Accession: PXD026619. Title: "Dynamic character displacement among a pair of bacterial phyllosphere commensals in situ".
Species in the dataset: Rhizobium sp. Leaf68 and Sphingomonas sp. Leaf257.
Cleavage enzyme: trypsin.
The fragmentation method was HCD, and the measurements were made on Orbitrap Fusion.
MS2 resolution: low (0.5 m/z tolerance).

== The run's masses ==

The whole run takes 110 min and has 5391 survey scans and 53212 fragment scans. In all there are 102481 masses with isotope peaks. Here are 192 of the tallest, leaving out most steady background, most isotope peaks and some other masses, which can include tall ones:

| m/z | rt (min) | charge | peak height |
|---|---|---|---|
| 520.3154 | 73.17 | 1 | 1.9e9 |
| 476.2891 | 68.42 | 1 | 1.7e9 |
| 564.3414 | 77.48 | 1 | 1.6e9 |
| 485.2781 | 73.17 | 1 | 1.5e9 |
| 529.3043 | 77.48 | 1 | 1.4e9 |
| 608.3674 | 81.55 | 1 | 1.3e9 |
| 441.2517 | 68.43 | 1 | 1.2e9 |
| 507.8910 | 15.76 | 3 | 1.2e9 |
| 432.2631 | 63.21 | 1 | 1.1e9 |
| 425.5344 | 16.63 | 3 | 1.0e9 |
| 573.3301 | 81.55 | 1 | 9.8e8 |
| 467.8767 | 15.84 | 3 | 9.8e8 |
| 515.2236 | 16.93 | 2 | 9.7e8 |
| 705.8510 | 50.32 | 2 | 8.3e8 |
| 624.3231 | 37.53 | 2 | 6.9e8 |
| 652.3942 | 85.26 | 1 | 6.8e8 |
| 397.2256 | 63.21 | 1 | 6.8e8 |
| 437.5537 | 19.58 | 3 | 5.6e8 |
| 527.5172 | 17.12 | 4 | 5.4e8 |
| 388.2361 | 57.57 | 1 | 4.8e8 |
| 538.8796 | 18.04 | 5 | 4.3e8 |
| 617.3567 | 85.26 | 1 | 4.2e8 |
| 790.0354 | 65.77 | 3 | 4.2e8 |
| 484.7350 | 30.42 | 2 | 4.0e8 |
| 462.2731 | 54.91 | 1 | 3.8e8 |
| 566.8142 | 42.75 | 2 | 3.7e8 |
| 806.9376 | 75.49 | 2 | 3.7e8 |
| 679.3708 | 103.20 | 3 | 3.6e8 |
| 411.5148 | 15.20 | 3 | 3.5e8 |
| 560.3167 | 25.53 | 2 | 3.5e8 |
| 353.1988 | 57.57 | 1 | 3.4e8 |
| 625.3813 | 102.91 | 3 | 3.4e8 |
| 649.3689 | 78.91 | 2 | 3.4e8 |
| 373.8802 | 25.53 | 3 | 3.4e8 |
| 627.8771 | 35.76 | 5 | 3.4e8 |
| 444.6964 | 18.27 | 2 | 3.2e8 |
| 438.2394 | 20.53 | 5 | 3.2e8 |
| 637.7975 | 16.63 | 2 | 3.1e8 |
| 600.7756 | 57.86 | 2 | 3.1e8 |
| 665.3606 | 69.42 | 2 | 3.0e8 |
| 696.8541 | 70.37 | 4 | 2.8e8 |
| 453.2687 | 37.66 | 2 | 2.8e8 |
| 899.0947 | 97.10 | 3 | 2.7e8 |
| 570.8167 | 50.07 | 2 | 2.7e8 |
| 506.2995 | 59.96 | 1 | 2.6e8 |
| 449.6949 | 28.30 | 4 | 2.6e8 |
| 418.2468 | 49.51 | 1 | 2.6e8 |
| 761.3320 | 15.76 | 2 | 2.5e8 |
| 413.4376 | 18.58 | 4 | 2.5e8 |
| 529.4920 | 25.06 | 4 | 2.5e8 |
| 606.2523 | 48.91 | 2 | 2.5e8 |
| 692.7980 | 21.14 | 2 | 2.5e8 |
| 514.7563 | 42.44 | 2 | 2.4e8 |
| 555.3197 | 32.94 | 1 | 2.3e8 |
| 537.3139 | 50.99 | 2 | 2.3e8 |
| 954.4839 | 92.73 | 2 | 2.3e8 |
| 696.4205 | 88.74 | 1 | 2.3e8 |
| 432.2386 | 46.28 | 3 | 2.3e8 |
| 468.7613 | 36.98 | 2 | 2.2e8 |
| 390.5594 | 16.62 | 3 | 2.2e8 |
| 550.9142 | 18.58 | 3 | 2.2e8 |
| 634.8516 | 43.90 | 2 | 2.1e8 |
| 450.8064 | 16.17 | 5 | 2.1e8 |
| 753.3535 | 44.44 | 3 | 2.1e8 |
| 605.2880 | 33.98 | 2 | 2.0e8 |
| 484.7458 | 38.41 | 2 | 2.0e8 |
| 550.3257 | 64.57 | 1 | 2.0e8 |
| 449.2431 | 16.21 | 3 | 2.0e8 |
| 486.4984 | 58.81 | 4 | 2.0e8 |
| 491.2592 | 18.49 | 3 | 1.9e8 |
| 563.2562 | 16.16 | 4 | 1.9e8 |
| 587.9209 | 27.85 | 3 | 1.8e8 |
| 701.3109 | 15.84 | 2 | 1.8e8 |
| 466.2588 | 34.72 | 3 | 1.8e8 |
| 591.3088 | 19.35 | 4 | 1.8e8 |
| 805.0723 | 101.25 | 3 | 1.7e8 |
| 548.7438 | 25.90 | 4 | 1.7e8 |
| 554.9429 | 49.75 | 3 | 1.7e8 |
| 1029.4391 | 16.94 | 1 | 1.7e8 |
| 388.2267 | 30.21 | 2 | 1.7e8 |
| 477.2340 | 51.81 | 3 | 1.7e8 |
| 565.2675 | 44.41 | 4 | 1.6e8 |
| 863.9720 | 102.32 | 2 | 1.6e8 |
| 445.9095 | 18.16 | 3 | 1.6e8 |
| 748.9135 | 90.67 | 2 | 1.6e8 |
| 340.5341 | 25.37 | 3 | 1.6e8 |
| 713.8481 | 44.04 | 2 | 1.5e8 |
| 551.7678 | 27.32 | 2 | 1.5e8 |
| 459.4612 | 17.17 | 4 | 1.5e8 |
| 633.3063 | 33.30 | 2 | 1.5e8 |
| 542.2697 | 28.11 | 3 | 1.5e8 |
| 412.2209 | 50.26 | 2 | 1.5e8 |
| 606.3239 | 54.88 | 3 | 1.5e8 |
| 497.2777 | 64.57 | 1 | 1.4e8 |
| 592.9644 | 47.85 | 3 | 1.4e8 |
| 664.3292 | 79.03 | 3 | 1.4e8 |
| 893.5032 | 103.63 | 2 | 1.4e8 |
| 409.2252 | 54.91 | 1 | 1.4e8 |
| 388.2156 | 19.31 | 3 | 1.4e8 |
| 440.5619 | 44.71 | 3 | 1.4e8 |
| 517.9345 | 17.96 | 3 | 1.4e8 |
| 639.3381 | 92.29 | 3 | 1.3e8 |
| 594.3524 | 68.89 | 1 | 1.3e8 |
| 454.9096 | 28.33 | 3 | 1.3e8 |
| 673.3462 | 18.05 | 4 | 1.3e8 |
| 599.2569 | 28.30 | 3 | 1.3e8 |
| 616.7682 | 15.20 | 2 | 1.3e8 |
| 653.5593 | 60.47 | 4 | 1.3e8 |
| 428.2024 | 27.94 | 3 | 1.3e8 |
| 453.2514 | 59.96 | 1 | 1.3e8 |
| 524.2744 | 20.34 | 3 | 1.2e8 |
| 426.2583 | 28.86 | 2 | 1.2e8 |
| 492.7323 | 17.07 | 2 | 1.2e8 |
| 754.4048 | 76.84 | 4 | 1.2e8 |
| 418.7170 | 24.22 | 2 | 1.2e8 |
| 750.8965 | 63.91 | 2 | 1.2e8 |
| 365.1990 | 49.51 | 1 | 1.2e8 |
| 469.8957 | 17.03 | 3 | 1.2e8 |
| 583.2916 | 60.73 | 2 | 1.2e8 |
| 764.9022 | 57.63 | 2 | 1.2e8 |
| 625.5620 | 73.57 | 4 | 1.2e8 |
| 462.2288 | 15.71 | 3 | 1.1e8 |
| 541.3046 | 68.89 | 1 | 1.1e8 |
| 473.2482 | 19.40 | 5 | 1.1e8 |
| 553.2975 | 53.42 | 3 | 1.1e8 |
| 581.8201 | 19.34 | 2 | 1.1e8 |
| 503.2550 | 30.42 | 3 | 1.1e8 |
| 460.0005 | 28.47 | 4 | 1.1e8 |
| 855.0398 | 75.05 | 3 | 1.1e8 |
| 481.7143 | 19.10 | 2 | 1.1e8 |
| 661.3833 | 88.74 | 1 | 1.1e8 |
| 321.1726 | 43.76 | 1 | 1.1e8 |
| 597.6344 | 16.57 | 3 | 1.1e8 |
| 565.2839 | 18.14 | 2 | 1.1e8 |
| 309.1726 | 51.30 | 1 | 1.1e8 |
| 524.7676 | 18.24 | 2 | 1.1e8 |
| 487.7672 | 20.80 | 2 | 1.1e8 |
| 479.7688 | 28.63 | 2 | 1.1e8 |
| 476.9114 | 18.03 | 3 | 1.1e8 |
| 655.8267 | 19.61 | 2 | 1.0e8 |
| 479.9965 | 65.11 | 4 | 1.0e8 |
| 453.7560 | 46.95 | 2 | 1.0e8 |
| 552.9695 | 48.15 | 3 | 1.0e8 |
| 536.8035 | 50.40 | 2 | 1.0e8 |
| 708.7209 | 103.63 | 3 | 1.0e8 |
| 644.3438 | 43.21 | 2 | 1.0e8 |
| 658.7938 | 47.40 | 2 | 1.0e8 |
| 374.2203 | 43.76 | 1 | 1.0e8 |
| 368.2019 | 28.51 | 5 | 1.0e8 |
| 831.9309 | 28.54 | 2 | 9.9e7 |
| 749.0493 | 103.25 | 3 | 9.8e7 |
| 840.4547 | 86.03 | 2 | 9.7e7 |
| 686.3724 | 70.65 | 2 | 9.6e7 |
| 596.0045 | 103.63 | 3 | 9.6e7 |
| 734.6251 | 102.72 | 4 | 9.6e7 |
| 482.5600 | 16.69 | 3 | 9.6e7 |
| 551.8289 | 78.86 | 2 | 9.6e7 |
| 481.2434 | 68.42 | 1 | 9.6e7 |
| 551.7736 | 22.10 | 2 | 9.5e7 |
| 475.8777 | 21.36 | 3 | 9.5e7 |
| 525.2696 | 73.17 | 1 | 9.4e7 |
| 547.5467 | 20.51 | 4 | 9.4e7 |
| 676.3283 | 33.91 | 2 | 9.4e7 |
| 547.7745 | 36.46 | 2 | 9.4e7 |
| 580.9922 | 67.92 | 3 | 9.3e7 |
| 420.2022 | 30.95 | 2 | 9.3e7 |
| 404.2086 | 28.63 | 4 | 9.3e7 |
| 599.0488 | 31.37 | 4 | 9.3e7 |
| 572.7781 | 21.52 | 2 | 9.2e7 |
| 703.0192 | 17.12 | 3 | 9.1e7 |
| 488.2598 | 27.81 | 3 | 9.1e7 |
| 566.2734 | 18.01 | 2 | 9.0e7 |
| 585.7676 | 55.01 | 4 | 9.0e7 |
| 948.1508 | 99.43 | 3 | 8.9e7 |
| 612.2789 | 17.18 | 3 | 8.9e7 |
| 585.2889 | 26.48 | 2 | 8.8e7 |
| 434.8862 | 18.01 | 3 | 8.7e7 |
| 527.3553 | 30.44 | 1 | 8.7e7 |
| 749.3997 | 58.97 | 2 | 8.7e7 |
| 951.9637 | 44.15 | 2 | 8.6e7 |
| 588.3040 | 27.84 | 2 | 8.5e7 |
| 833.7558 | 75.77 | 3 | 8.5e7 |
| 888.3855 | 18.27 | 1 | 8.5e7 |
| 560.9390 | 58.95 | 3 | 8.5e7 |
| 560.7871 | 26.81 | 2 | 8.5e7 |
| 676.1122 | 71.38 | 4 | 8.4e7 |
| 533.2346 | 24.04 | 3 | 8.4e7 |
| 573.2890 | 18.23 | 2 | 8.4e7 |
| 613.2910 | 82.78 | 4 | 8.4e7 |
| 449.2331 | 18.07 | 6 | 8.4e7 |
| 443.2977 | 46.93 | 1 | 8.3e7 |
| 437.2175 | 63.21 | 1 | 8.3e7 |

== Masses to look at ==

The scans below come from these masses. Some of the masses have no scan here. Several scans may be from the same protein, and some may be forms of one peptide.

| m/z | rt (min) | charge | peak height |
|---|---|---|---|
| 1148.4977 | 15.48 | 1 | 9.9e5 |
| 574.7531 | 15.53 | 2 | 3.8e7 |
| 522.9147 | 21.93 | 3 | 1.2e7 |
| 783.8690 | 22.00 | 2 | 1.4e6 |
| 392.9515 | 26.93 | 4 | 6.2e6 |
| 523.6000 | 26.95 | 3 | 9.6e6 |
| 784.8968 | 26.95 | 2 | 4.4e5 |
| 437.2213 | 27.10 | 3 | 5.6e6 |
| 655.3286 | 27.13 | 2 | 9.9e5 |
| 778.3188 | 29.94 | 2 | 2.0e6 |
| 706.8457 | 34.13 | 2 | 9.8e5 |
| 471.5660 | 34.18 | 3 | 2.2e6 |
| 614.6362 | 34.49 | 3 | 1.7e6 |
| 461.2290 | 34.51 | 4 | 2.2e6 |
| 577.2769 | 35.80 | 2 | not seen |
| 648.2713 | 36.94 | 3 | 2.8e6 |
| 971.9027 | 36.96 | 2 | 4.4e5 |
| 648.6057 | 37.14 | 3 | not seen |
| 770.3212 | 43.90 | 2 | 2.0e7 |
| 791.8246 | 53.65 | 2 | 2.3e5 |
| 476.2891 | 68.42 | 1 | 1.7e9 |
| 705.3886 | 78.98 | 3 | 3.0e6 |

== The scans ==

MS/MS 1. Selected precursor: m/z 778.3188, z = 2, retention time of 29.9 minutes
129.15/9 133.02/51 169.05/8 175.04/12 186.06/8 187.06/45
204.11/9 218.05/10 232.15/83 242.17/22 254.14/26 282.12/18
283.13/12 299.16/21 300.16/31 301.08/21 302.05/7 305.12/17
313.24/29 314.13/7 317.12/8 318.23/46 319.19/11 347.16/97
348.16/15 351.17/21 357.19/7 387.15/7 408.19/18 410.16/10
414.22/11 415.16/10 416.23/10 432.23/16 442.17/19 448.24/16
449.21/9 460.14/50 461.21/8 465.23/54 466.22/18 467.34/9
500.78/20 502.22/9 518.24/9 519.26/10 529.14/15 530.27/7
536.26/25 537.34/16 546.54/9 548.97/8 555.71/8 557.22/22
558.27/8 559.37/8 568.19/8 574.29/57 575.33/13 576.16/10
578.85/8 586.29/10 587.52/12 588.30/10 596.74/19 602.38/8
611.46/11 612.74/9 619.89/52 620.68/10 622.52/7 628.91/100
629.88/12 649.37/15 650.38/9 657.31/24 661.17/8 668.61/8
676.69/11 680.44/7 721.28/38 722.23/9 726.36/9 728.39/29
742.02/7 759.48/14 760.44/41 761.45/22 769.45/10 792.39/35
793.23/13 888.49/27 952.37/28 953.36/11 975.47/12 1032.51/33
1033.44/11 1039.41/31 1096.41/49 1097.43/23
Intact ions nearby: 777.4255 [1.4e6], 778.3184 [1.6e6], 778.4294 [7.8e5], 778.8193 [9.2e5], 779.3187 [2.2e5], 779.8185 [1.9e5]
Identified fragments: 169.05 [b2-H2O] | 175.04 [y1] | 187.06 [b2] | 232.15 [y2] | 282.12 [b3-H2O] | 300.16 [b3] | 347.16 [y3] | 432.23 [a4] | 442.17 [b4-H2O] | 460.14 [b4] | 461.21 [b4 iso1] | 557.22 [y5-NH3] | 558.27 [y5-NH3 iso1] | 574.29 [y5] | 575.33 [y5 iso1] | 586.29 [b6-H2O] | 628.91 [y11++] | 721.28 [y6] | 722.23 [y6 iso1] | 769.45 [precursor-H2O++] | 792.39 [y7] | 793.23 [y7 iso1] | 952.37 [y8] | 953.36 [y8 iso1] | 1039.41 [y9] | 1096.41 [y10] | 1097.43 [y10 iso1]
Sequences that fit:
* EGIC(+57.02)GSC(+57.02)AM(+15.99)NIDGR, 99%
From: Succinate dehydrogenase iron-sulfur subunit (HKX05_14785, A0A147IQR1, Sphingomonas sanguinis)

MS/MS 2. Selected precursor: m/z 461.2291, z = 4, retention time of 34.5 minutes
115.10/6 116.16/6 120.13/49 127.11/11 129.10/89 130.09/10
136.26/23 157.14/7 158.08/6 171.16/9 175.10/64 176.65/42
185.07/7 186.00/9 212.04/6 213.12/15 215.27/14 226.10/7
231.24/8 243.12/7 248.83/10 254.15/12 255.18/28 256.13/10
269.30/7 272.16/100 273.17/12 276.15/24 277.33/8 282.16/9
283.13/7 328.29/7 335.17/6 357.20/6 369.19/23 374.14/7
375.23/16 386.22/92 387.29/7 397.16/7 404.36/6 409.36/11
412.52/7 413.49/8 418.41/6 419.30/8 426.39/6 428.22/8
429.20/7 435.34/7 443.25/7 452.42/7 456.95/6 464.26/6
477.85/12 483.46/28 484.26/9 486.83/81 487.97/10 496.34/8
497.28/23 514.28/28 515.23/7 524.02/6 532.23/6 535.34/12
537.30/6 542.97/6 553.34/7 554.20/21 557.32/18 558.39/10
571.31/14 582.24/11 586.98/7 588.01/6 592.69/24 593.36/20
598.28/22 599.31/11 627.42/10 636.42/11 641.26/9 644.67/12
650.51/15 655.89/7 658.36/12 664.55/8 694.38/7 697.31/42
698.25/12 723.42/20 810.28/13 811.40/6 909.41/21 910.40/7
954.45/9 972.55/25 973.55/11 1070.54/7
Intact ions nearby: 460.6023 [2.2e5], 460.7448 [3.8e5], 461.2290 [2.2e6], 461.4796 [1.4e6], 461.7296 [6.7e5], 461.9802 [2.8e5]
Identified fragments: 120.13 [imm F] | 157.14 [y1-H2O] | 175.10 [y1] | 254.15 [y2-H2O] | 255.18 [y2-NH3] | 272.16 [y2] | 276.15 [b2] | 369.19 [y3-NH3] | 375.23 [b3] | 386.22 [y3] | 477.85 [b7-H2O++] | 486.83 [b7++] | 496.34 [y4-H2O] | 497.28 [y4-NH3] | 514.28 [y4] | 515.23 [y4 iso1] | 535.34 [b8++] | 553.34 [y5-H2O] | 571.31 [y5] | 592.69 [b9++] | 627.42 [b10-H2O++] | 636.42 [b10++] | 641.26 [y6-NH3] | 658.36 [y6] | 694.38 [b5] | 954.45 [b7-H2O] | 972.55 [b7] | 973.55 [b7 iso1]
Sequences that fit:
* FKVYRYDPDSGQNPR, 99%
From: Succinate dehydrogenase iron-sulfur subunit (HKX05_14785, A0A147IQR1, Sphingomonas sanguinis)

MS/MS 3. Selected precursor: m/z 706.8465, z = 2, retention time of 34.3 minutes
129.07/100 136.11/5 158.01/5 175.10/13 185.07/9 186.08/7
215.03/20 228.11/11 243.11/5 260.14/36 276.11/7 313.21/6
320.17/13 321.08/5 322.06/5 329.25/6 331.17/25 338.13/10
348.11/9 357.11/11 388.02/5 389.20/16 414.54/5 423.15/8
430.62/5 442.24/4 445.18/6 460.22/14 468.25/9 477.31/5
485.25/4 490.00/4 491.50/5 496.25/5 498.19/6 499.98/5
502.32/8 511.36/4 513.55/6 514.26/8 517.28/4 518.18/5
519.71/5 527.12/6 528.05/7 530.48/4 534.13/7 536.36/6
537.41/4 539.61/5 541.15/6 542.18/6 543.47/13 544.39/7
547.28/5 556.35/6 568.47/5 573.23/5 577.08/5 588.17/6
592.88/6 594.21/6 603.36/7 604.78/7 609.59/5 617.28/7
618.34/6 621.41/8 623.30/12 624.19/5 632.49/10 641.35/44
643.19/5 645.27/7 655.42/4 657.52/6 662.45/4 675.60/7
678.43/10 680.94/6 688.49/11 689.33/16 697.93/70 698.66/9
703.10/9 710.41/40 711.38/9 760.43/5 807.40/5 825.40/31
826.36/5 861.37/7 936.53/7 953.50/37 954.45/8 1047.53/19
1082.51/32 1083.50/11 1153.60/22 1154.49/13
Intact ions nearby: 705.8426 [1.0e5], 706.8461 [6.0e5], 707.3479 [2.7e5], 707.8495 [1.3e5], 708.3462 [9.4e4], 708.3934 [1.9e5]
Identified fragments: 175.10 [y1] | 243.11 [b2-NH3] | 260.14 [b2] | 313.21 [b3-H2O] | 331.17 [b3] | 423.15 [y3] | 442.24 [b4-H2O] | 460.22 [b4] | 468.25 [y8-H2O++] | 536.36 [y4] | 623.30 [y5] | 624.19 [y5 iso1] | 632.49 [y11-H2O++] | 641.35 [y11++] | 697.93 [precursor-H2O++] | 698.66 [precursor-NH3++] | 710.41 [y6] | 711.38 [y6 iso1] | 807.40 [y7-H2O] | 825.40 [y7] | 826.36 [y7 iso1] | 936.53 [y8-NH3] | 953.50 [y8] | 954.45 [y8 iso1] | 1082.51 [y9] | 1083.50 [y9 iso1] | 1153.60 [y10] | 1154.49 [y10 iso1]
Sequences that fit:
* MKAEQDSSLTFR, 99%
From: Succinate dehydrogenase iron-sulfur subunit (HKX05_14785, A0A147IQR1, Sphingomonas sanguinis)

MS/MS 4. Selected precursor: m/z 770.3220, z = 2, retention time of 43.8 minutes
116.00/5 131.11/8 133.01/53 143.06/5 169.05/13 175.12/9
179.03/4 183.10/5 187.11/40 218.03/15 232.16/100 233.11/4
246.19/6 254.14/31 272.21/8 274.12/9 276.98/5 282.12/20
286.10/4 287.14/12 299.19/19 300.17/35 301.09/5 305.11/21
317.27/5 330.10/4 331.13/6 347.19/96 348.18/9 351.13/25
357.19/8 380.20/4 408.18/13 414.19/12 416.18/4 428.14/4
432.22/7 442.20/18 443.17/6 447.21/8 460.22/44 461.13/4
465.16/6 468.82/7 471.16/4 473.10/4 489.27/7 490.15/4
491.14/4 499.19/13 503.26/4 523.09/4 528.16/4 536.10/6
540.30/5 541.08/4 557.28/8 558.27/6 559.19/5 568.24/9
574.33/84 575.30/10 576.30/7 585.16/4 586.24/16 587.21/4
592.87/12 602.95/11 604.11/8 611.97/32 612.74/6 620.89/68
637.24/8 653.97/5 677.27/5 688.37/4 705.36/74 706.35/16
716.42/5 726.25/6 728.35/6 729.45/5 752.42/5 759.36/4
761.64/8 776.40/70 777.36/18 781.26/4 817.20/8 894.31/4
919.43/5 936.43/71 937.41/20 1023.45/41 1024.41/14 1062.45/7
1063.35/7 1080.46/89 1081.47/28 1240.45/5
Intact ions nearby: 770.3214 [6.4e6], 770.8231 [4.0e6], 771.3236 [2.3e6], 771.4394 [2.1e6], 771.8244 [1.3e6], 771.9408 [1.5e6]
Relative to scan 1, this peptide measures about 15.99 Da lighter. Shared peaks include that scan's b2, b3, y1, y2, y3 and y5. Moved by the same mass: scan 1's y6 to 705.36, y7 to 776.40, y8 to 936.43, y9 to 1023.45, y10 to 1080.46.
Identified fragments: 169.05 [b2-H2O] | 175.12 [y1] | 187.11 [b2] | 232.16 [y2] | 272.21 [a3] | 282.12 [b3-H2O] | 300.17 [b3] | 330.10 [y3-NH3] | 347.19 [y3] | 432.22 [a4] | 442.20 [b4-H2O] | 443.17 [b4-H2O iso1] | 460.22 [b4 or y4] | 468.82 [y8++] | 489.27 [a5] | 499.19 [b5-H2O] | 557.28 [y5-NH3] | 574.33 [y5] | 575.30 [y5 iso1] | 586.24 [b6-H2O] | 587.21 [b6-H2O iso1] | 620.89 [y11++] | 677.27 [y12++] | 688.37 [y6-NH3] | 705.36 [y6] | 706.35 [y6 iso1] | 759.36 [y7-NH3] | 776.40 [y7] | 777.36 [y7 iso1] | 919.43 [y8-NH3] | 936.43 [y8] | 937.41 [y8 iso1] | 1023.45 [y9] | 1024.41 [y9 iso1] | 1063.35 [b10-NH3] | 1080.46 [y10] | 1081.47 [y10 iso1] | 1240.45 [y11]
Sequences that fit:
* EGIC(+57.02)GSC(+57.02)AMNIDGR, 99%
From: Succinate dehydrogenase iron-sulfur subunit (HKX05_14785, A0A147IQR1, Sphingomonas sanguinis)

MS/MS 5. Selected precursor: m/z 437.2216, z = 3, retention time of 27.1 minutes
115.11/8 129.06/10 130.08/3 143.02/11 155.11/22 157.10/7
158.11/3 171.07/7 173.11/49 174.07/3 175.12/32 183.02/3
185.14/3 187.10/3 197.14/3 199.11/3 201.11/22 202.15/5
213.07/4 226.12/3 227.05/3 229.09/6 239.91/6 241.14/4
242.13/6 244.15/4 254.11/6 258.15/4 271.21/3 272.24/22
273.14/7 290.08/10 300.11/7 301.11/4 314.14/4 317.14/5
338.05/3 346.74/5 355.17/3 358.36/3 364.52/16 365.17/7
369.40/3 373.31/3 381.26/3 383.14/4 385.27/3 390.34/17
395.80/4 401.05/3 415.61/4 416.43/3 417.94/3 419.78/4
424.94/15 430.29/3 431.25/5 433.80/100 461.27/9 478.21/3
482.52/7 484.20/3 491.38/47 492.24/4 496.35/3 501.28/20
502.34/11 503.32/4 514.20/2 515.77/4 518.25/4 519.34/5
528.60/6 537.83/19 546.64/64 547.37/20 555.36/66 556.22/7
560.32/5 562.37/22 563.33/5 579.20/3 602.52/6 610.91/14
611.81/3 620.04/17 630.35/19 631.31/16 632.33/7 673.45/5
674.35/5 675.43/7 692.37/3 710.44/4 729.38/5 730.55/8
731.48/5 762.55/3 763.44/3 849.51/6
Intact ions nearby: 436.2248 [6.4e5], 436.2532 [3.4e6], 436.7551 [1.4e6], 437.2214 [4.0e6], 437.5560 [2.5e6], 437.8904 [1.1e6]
Identified fragments: 173.11 [a2] | 175.12 [y1] | 201.11 [b2] | 390.34 [y6++] | 424.94 [y7-H2O++] | 433.80 [y7++] | 461.27 [y3-NH3] | 478.21 [y3] | 491.38 [y8++] | 555.36 [y9++] | 562.37 [y4-NH3] | 563.33 [y4-NH3 iso1] | 610.91 [y10-H2O++] | 620.04 [y10++] | 692.37 [y5]
Sequences that fit:
* AEQDSSLTFRR, 99%
From: Succinate dehydrogenase iron-sulfur subunit (HKX05_14785, A0A147IQR1, Sphingomonas sanguinis)

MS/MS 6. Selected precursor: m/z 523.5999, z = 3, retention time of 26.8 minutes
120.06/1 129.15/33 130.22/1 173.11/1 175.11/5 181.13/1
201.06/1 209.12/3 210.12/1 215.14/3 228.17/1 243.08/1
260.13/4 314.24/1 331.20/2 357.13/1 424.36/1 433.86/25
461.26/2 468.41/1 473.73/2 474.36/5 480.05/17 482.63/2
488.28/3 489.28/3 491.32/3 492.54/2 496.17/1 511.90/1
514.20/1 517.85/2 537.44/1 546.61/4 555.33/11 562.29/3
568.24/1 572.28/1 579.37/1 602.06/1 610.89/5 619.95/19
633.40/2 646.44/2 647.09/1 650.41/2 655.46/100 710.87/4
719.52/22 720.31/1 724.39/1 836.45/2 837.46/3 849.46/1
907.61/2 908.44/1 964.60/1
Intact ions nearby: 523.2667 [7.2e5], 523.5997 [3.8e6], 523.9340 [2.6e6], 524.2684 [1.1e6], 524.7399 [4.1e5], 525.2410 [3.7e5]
Relative to scan 3, the neutral mass is about 156.10 Da heavier. Recurring here: that scan's b2 and y1. Moved by the same mass, divided by the ion's charge: scan 3's y11++ to 719.52 (y12++ here).
Identified fragments: 175.11 [y1] | 260.13 [b2] | 433.86 [y7++] | 480.05 [y12+++] | 491.32 [y8++] | 517.85 [precursor-H2O+++] | 555.33 [y9++] | 562.29 [y4-NH3] | 619.95 [b11++ or y10++] | 646.44 [y11-H2O++] | 655.46 [y11++] | 719.52 [y12++]
Sequences that fit:
* MKAEQDSSLTFRR, 99%
From: Succinate dehydrogenase iron-sulfur subunit (HKX05_14785, A0A147IQR1, Sphingomonas sanguinis)

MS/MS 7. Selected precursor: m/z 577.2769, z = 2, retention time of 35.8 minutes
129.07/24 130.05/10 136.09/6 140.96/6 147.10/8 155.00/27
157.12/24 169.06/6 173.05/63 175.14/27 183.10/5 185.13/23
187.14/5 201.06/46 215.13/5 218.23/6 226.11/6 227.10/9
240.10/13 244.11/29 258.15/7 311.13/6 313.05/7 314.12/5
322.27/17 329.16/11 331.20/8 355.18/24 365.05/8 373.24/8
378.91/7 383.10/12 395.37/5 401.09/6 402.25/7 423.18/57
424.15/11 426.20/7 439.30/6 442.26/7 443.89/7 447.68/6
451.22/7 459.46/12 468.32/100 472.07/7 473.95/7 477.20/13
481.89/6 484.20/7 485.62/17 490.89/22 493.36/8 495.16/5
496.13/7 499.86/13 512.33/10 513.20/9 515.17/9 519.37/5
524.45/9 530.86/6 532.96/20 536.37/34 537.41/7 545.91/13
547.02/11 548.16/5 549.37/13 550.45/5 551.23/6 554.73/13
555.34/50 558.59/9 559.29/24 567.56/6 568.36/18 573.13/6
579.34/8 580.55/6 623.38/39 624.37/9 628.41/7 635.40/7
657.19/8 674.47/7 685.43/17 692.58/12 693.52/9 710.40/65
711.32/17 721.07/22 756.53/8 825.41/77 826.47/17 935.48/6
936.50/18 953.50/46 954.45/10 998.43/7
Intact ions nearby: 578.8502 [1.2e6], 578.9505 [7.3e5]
Compared with scan 5, this peptide measures about 156.10 Da lighter. The peaks in common include scan 5's b2 and y1. Shifted by that mass: that scan's y3 to 322.27 (y2 here), y5 to 536.37 (y4 here).
Identified fragments: 157.12 [y1-H2O] | 173.05 [a2] | 175.14 [y1] | 183.10 [b2-H2O] | 201.06 [b2] | 311.13 [b3-H2O] | 322.27 [y2] | 329.16 [b3] | 423.18 [y3] | 424.15 [y3 iso1] | 426.20 [b4-H2O] | 519.37 [y4-NH3] | 536.37 [y4] | 537.41 [y4 iso1] | 568.36 [precursor-H2O++] | 623.38 [y5] | 624.37 [y5 iso1] | 710.40 [y6] | 711.32 [y6 iso1] | 825.41 [y7] | 826.47 [y7 iso1] | 935.48 [y8-H2O] | 936.50 [y8-NH3] | 953.50 [y8] | 954.45 [y8 iso1]
Sequences that fit:
* AEQDSSLTFR, 99%
From: Succinate dehydrogenase iron-sulfur subunit (HKX05_14785, A0A147IQR1, Sphingomonas sanguinis)

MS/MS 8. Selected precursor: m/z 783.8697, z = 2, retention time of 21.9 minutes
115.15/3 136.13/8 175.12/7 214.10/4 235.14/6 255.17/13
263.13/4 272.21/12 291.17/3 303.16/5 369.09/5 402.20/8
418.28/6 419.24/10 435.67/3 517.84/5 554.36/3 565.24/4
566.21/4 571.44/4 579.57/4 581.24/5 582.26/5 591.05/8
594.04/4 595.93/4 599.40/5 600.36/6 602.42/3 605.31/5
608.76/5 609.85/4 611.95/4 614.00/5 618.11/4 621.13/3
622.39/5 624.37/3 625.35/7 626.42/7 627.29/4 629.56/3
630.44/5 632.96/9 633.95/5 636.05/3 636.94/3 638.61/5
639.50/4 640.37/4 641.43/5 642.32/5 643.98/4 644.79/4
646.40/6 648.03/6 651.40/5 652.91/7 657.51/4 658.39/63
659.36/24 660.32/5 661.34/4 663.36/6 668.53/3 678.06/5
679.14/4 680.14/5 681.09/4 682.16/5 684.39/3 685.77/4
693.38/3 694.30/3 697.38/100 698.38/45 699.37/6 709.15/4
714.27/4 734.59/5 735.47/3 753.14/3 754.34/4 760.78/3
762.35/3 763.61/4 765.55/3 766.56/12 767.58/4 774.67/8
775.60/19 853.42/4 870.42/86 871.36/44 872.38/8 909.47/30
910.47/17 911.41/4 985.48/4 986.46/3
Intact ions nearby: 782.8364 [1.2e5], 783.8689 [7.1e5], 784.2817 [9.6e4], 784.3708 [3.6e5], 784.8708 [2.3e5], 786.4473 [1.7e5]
Relative to scan 2, the neutral mass is about 275.16 Da lighter. The peaks in common include scan 2's y1, y2 and y6. Shifted by that mass: scan 2's b5 to 419.24 (b3 here), b7 to 697.38 (b5 here).
Identified fragments: 136.13 [imm Y] | 175.12 [y1] | 235.14 [a2] | 255.17 [y2-NH3] | 263.13 [b2] | 272.21 [y2] | 402.20 [b3-NH3] | 419.24 [b3] | 565.24 [b4-NH3] | 640.37 [y6-H2O] | 658.39 [y6] | 659.36 [y6 iso1] | 697.38 [b5] | 698.38 [b5 iso1] | 775.60 [precursor-NH3++] | 853.42 [y8-NH3] | 870.42 [y8] | 871.36 [y8 iso1] | 909.47 [b7] | 910.47 [b7 iso1] | 985.48 [y9]
Sequences that fit:
* VYRYDPDSGQNPR, 99%
From: Succinate dehydrogenase iron-sulfur subunit (HKX05_14785, A0A147IQR1, Sphingomonas sanguinis)

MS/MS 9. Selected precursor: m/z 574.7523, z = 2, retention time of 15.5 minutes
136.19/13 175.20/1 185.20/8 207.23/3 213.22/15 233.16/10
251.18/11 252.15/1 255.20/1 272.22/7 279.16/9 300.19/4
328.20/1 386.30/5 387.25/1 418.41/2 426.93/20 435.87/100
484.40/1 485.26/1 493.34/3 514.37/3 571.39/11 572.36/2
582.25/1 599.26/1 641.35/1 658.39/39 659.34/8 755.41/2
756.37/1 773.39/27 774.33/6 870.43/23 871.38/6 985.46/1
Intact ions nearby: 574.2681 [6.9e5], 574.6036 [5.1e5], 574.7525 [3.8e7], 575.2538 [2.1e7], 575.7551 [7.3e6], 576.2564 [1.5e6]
Relative to scan 8, this peptide measures about 418.23 Da lighter. Shared peaks include that scan's y1, y2, y6 and y8. Moved by the same mass: that scan's b5 to 279.16 (b2 here).
Identified fragments: 175.20 [y1] | 251.18 [a2] | 272.22 [y2] | 279.16 [b2] | 386.30 [y3] | 387.25 [y3 iso1] | 426.93 [y8-H2O++] | 435.87 [y8++] | 493.34 [y9++] | 514.37 [y4] | 571.39 [y5] | 572.36 [y5 iso1] | 658.39 [y6] | 659.34 [y6 iso1] | 755.41 [y7-H2O] | 773.39 [y7] | 774.33 [y7 iso1] | 870.43 [y8] | 871.38 [y8 iso1]
Sequences that fit:
* YDPDSGQNPR, 99%
From: Succinate dehydrogenase iron-sulfur subunit (HKX05_14785, A0A147IQR1, Sphingomonas sanguinis)

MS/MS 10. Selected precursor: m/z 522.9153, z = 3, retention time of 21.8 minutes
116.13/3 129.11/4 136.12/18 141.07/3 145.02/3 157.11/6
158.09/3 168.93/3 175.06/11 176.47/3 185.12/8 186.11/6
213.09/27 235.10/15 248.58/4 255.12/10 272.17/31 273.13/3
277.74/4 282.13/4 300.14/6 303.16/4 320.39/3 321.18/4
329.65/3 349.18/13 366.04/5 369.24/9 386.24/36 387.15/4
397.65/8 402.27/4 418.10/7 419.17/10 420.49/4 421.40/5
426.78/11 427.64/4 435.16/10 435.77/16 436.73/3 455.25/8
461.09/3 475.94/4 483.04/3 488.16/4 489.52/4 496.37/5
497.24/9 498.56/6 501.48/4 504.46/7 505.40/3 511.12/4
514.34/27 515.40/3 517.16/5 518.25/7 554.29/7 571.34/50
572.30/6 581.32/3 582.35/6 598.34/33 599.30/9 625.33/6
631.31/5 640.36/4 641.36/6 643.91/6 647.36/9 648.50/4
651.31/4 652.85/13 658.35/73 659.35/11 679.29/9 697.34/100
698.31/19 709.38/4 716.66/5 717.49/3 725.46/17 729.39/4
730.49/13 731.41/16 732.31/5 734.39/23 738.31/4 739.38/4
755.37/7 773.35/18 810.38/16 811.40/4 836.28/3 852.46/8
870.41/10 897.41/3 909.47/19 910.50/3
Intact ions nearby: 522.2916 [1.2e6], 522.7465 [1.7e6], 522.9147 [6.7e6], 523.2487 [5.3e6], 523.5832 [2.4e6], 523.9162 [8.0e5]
Same neutral mass as scan 8, in a different charge state and at about the same time. The peaks in common include that scan's b3, b5, b7, y1, y2, y6 and y8.
Identified fragments: 136.12 [imm Y] | 157.11 [y1-H2O] | 175.06 [y1] | 235.10 [a2] | 255.12 [y2-NH3] | 272.17 [y2] | 329.65 [y6++] | 349.18 [b5++] | 369.24 [y3-NH3] | 386.24 [y3] | 397.65 [b6++] | 402.27 [b3-NH3] | 419.17 [b3] | 426.78 [y8-H2O++] | 435.77 [y8++ or y11+++] | 455.25 [b7++] | 497.24 [y4-NH3] | 514.34 [y4] | 515.40 [y4 iso1] | 571.34 [y5] | 572.30 [y5 iso1] | 582.35 [b4] | 652.85 [y11++] | 658.35 [y6] | 659.35 [y6 iso1] | 679.29 [b5-H2O] | 697.34 [b5] | 698.31 [b5 iso1] | 725.46 [y12-H2O++] | 734.39 [y12++] | 773.35 [y7] | 870.41 [y8] | 909.47 [b7] | 910.50 [b7 iso1]
Sequences that fit:
* VYRYDPDSGQNPR, 99%
From: Succinate dehydrogenase iron-sulfur subunit (HKX05_14785, A0A147IQR1, Sphingomonas sanguinis)

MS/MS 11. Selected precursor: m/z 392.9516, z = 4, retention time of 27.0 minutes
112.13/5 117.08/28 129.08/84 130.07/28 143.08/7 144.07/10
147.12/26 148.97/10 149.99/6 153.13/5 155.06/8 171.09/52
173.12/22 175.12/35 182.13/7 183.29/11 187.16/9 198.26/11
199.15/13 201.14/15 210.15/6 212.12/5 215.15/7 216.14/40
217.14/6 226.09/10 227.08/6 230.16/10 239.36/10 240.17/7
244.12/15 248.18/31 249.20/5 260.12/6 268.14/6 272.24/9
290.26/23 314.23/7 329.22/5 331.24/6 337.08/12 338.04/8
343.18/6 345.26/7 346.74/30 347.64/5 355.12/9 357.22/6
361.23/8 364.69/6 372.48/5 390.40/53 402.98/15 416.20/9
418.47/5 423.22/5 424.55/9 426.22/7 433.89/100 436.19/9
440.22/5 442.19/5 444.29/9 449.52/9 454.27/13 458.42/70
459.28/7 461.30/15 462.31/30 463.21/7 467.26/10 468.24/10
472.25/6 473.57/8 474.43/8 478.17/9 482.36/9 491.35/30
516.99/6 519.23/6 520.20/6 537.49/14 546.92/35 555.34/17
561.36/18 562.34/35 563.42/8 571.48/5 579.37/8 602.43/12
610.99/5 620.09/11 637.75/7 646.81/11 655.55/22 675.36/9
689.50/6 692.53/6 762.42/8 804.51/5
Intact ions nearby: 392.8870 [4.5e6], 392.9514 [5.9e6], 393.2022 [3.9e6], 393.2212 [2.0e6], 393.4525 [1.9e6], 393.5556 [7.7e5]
The same neutral mass as scan 6, at another charge and at about the same time. Recurring here: scan 6's b2, y1, y7++, y8++, y9++ and y11++.
Identified fragments: 175.12 [y1] | 260.12 [b2] | 390.40 [y6++] | 433.89 [y7++] | 442.19 [b4-H2O] | 461.30 [y3-NH3] | 478.17 [y3] | 491.35 [y8++] | 555.34 [y9++] | 561.36 [y4-H2O] | 579.37 [y4] | 620.09 [y10++ or b11++] | 655.55 [y11++] | 692.53 [y5]
Sequences that fit:
* MKAEQDSSLTFRR, 99%
From: Succinate dehydrogenase iron-sulfur subunit (HKX05_14785, A0A147IQR1, Sphingomonas sanguinis)

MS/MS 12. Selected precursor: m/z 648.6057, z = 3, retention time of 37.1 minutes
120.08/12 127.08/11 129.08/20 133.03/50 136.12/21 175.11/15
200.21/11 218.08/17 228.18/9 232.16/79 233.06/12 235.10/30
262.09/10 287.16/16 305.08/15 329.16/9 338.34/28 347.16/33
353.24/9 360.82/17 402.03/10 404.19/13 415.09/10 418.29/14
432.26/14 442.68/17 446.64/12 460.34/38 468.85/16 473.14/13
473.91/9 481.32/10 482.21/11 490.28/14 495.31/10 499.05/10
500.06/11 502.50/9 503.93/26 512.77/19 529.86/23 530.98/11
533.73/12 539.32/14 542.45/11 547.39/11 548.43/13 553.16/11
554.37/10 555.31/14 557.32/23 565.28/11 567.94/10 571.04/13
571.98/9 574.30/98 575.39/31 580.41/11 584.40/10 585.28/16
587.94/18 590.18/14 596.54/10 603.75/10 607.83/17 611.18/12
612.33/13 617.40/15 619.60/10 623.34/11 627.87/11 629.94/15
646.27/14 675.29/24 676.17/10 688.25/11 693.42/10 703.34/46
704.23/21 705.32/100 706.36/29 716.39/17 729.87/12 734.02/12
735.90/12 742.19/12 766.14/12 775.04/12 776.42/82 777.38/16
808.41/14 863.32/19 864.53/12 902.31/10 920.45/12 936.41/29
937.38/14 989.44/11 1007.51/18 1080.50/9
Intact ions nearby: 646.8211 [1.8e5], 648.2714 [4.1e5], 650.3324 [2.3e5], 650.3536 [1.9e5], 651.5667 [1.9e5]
Identified fragments: 175.11 [y1] | 232.16 [y2] | 329.16 [y3-H2O] | 347.16 [y3] | 404.19 [b3] | 432.26 [b7++] | 460.34 [y4] | 468.85 [y8++] | 557.32 [y5-NH3] | 574.30 [y5] | 575.39 [y5 iso1] | 584.40 [b10++] | 590.18 [b5] | 703.34 [b6] | 704.23 [b6 iso1] | 705.32 [y6] | 706.36 [y6 iso1] | 776.42 [y7] | 777.38 [y7 iso1] | 863.32 [b7] | 920.45 [b8] | 936.41 [y8] | 937.38 [y8 iso1] | 989.44 [b9-H2O] | 1007.51 [b9] | 1080.50 [y10]
Sequences that fit:
* SC(+57.02)REGIC(+57.02)GSC(+57.02)AMNIDGR at M+1, 99%
From: Succinate dehydrogenase iron-sulfur subunit (HKX05_14785, A0A147IQR1, Sphingomonas sanguinis)

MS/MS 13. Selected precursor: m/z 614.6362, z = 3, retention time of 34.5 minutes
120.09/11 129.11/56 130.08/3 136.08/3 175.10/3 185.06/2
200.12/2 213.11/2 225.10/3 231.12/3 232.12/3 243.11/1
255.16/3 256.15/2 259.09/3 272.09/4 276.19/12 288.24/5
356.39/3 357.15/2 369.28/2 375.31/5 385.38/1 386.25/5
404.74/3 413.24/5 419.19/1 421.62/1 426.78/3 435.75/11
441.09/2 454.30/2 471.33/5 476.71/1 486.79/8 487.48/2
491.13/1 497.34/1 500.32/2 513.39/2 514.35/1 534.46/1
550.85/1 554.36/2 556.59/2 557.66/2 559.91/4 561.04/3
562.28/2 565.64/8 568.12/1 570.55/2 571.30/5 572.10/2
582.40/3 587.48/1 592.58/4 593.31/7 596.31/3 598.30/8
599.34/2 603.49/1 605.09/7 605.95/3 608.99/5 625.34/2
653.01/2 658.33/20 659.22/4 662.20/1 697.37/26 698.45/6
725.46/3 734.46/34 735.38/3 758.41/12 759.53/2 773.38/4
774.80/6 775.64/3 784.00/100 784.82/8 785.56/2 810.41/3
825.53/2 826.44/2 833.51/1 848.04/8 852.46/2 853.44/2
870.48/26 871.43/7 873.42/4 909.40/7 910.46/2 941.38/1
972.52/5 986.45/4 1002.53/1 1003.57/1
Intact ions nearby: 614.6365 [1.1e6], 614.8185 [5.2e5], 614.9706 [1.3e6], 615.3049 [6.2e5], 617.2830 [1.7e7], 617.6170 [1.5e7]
The same neutral mass as scan 2, in a different charge state and at about the same time. Shared peaks include that scan's b3, b7, b7++, y1, y2, y3, y5 and y6.
Identified fragments: 120.09 [imm F] | 136.08 [imm Y] | 175.10 [y1] | 272.09 [y2] | 276.19 [b2] | 375.31 [b3] | 386.25 [y3] | 435.75 [y8++ or y11+++] | 486.79 [b7++] | 565.64 [y14+++ or y10-H2O++] | 571.30 [y5] | 653.01 [y11++] | 658.33 [y6] | 659.22 [y6 iso1] | 734.46 [y12++] | 773.38 [y7] | 784.00 [y13++] | 848.04 [y14++] | 870.48 [y8] | 871.43 [y8 iso1] | 972.52 [b7]
Sequences that fit:
* FKVYRYDPDSGQNPR, 99%
From: Succinate dehydrogenase iron-sulfur subunit (HKX05_14785, A0A147IQR1, Sphingomonas sanguinis)

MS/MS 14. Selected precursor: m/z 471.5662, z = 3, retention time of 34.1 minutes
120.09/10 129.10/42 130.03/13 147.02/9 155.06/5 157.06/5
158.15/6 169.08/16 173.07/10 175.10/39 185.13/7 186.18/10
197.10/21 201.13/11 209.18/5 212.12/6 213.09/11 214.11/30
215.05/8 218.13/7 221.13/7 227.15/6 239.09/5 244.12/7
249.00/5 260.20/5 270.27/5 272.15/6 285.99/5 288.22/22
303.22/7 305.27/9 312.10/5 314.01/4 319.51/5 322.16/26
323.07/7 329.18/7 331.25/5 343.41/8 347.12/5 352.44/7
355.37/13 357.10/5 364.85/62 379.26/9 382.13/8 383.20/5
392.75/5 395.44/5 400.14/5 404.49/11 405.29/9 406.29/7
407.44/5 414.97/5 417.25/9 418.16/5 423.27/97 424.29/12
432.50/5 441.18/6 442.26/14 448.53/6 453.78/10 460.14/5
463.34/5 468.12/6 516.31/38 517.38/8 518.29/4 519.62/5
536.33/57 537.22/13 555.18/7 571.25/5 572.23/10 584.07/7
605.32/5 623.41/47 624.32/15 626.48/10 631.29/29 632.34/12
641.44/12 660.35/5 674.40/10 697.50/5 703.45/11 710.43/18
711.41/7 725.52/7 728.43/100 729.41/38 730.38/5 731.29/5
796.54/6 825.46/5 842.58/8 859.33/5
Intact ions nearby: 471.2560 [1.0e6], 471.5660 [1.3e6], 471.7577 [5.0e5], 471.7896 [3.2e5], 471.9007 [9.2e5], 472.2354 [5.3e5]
The same neutral mass as scan 3, in a different charge state and at about the same time. Shared peaks include scan 3's b3, y1, y3, y4, y5, y6, y7 and y11++.
Identified fragments: 120.09 [imm F] | 158.15 [y1-NH3] | 175.10 [y1] | 260.20 [b2] | 303.22 [a3] | 322.16 [y2] | 331.25 [b3] | 423.27 [y3] | 424.29 [y3 iso1] | 442.26 [b4-H2O] | 536.33 [y4] | 537.22 [y4 iso1] | 571.25 [b5-NH3] | 605.32 [y5-H2O] | 623.41 [y5] | 624.32 [y5 iso1] | 641.44 [y11++] | 703.45 [b6] | 710.43 [y6] | 711.41 [y6 iso1] | 825.46 [y7]
Sequences that fit:
* MKAEQDSSLTFR, 99%
From: Succinate dehydrogenase iron-sulfur subunit (HKX05_14785, A0A147IQR1, Sphingomonas sanguinis)

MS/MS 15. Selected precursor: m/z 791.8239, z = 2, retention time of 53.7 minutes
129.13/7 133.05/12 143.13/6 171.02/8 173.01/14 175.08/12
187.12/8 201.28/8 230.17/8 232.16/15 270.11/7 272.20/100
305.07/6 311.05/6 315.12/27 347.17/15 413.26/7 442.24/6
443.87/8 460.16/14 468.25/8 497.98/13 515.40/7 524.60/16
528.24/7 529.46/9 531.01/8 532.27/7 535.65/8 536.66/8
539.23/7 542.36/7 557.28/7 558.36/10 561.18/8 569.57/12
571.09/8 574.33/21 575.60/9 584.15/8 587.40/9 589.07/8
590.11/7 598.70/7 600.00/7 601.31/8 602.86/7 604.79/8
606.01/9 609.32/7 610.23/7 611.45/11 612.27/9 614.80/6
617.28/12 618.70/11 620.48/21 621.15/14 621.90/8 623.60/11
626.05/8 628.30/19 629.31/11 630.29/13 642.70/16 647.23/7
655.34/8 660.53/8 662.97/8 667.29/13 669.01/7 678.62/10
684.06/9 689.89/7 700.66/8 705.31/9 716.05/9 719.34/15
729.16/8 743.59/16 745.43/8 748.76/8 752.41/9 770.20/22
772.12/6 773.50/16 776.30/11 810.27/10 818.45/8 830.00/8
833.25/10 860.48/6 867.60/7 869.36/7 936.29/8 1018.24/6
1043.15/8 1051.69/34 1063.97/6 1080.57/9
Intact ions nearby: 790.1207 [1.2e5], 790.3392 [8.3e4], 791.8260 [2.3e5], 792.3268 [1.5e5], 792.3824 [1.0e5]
Against scan 4, the neutral mass is about 43.00 Da heavier. Recurring here: scan 4's y1, y2, y3, y5, y6, y7, y8 and y10. Shifted by that mass: scan 4's b2 to 230.17.
Identified fragments: 173.01 [b1] | 175.08 [y1] | 230.17 [b2] | 232.16 [y2] | 315.12 [a3] | 347.17 [y3] | 442.24 [y4-H2O] | 460.16 [y4] | 557.28 [y5-NH3] | 574.33 [y5] | 647.23 [b6] | 705.31 [y6] | 776.30 [y7] | 936.29 [y8] | 1080.57 [y10]
Sequences that fit:
* (+43.01)-EGIC(+57.02)GSC(+57.02)AMNIDGR, 90%
From: Succinate dehydrogenase iron-sulfur subunit (HKX05_14785, A0A147IQR1, Sphingomonas sanguinis)

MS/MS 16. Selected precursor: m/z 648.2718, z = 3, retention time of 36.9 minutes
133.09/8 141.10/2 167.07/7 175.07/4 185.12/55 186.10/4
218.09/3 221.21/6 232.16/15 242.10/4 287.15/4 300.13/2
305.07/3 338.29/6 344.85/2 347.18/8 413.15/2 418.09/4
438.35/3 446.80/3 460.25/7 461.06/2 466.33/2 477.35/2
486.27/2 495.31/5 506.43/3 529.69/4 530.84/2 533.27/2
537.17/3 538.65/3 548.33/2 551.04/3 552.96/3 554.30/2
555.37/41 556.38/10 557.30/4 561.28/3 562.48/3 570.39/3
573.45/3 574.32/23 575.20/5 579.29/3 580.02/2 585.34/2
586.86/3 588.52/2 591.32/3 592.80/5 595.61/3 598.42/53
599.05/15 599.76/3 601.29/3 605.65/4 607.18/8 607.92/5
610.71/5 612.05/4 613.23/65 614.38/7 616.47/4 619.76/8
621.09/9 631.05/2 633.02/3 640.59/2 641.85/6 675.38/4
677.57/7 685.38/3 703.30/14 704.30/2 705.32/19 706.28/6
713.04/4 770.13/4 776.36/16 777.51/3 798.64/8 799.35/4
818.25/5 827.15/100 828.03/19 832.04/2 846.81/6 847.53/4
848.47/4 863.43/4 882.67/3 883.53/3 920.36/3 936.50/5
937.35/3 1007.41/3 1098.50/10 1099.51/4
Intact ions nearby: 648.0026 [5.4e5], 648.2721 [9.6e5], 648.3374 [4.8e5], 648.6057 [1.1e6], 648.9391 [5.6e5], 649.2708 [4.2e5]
Against scan 4, this peptide measures about 403.16 Da heavier. The peaks in common include that scan's y1, y2, y3, y5, y6, y7, y8 and y11++. Shifted by that mass: scan 4's b3 to 703.30 (b6 here).
Identified fragments: 175.07 [y1] | 232.16 [y2] | 347.18 [y3] | 460.25 [y4] | 461.06 [y4 iso1] | 533.27 [b4] | 574.32 [y5] | 621.09 [y11++] | 703.30 [b6] | 704.30 [b6 iso1] | 705.32 [y6] | 706.28 [y6 iso1] | 776.36 [y7] | 777.51 [y7 iso1] | 863.43 [b7] | 920.36 [b8] | 936.50 [y8] | 937.35 [y8 iso1] | 1007.41 [b9]
Sequences that fit:
* SC(+57.02)REGIC(+57.02)GSC(+57.02)AMNIDGR, 99%
From: Succinate dehydrogenase iron-sulfur subunit (HKX05_14785, A0A147IQR1, Sphingomonas sanguinis)

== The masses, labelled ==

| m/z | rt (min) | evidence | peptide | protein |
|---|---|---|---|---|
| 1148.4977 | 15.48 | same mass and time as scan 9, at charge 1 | YDPDSGQNPR | Succinate dehydrogenase iron-sulfur subunit (A0A147IQR1) |
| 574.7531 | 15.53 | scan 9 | YDPDSGQNPR | Succinate dehydrogenase iron-sulfur subunit (A0A147IQR1) |
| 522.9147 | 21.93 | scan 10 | VYRYDPDSGQNPR | Succinate dehydrogenase iron-sulfur subunit (A0A147IQR1) |
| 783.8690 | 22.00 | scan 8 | VYRYDPDSGQNPR | Succinate dehydrogenase iron-sulfur subunit (A0A147IQR1) |
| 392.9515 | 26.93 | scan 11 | MKAEQDSSLTFRR | Succinate dehydrogenase iron-sulfur subunit (A0A147IQR1) |
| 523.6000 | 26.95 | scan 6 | MKAEQDSSLTFRR | Succinate dehydrogenase iron-sulfur subunit (A0A147IQR1) |
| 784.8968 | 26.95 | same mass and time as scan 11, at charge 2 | MKAEQDSSLTFRR | Succinate dehydrogenase iron-sulfur subunit (A0A147IQR1) |
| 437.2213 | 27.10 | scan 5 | AEQDSSLTFRR | Succinate dehydrogenase iron-sulfur subunit (A0A147IQR1) |
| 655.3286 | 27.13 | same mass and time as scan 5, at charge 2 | AEQDSSLTFRR | Succinate dehydrogenase iron-sulfur subunit (A0A147IQR1) |
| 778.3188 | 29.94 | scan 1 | EGIC(+57.02)GSC(+57.02)AM(+15.99)NIDGR | Succinate dehydrogenase iron-sulfur subunit (A0A147IQR1) |
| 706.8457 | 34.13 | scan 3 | MKAEQDSSLTFR | Succinate dehydrogenase iron-sulfur subunit (A0A147IQR1) |
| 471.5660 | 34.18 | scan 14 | MKAEQDSSLTFR | Succinate dehydrogenase iron-sulfur subunit (A0A147IQR1) |
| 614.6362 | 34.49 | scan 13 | FKVYRYDPDSGQNPR | Succinate dehydrogenase iron-sulfur subunit (A0A147IQR1) |
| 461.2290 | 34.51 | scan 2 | FKVYRYDPDSGQNPR | Succinate dehydrogenase iron-sulfur subunit (A0A147IQR1) |
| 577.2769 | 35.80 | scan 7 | AEQDSSLTFR | Succinate dehydrogenase iron-sulfur subunit (A0A147IQR1) |
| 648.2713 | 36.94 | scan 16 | SC(+57.02)REGIC(+57.02)GSC(+57.02)AMNIDGR | Succinate dehydrogenase iron-sulfur subunit (A0A147IQR1) |
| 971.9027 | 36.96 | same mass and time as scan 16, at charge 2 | SC(+57.02)REGIC(+57.02)GSC(+57.02)AMNIDGR | Succinate dehydrogenase iron-sulfur subunit (A0A147IQR1) |
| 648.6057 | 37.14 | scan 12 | SC(+57.02)REGIC(+57.02)GSC(+57.02)AMNIDGR at M+1 | Succinate dehydrogenase iron-sulfur subunit (A0A147IQR1) |
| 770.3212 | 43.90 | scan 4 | EGIC(+57.02)GSC(+57.02)AMNIDGR | Succinate dehydrogenase iron-sulfur subunit (A0A147IQR1) |
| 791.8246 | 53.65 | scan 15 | (+43.01)-EGIC(+57.02)GSC(+57.02)AMNIDGR | Succinate dehydrogenase iron-sulfur subunit (A0A147IQR1) |
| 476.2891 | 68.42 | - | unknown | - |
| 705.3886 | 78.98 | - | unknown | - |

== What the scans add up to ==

- Scans 1, 2, 3, 4, 5, 6, 7, 8, 9, 10, 11, 12, 13, 14, 15 and 16: 9 peptides of Succinate dehydrogenase iron-sulfur subunit (HKX05_14785, A0A147IQR1, Sphingomonas sanguinis). These scans cover residues 29-43 and 65-94 of its 259 residues.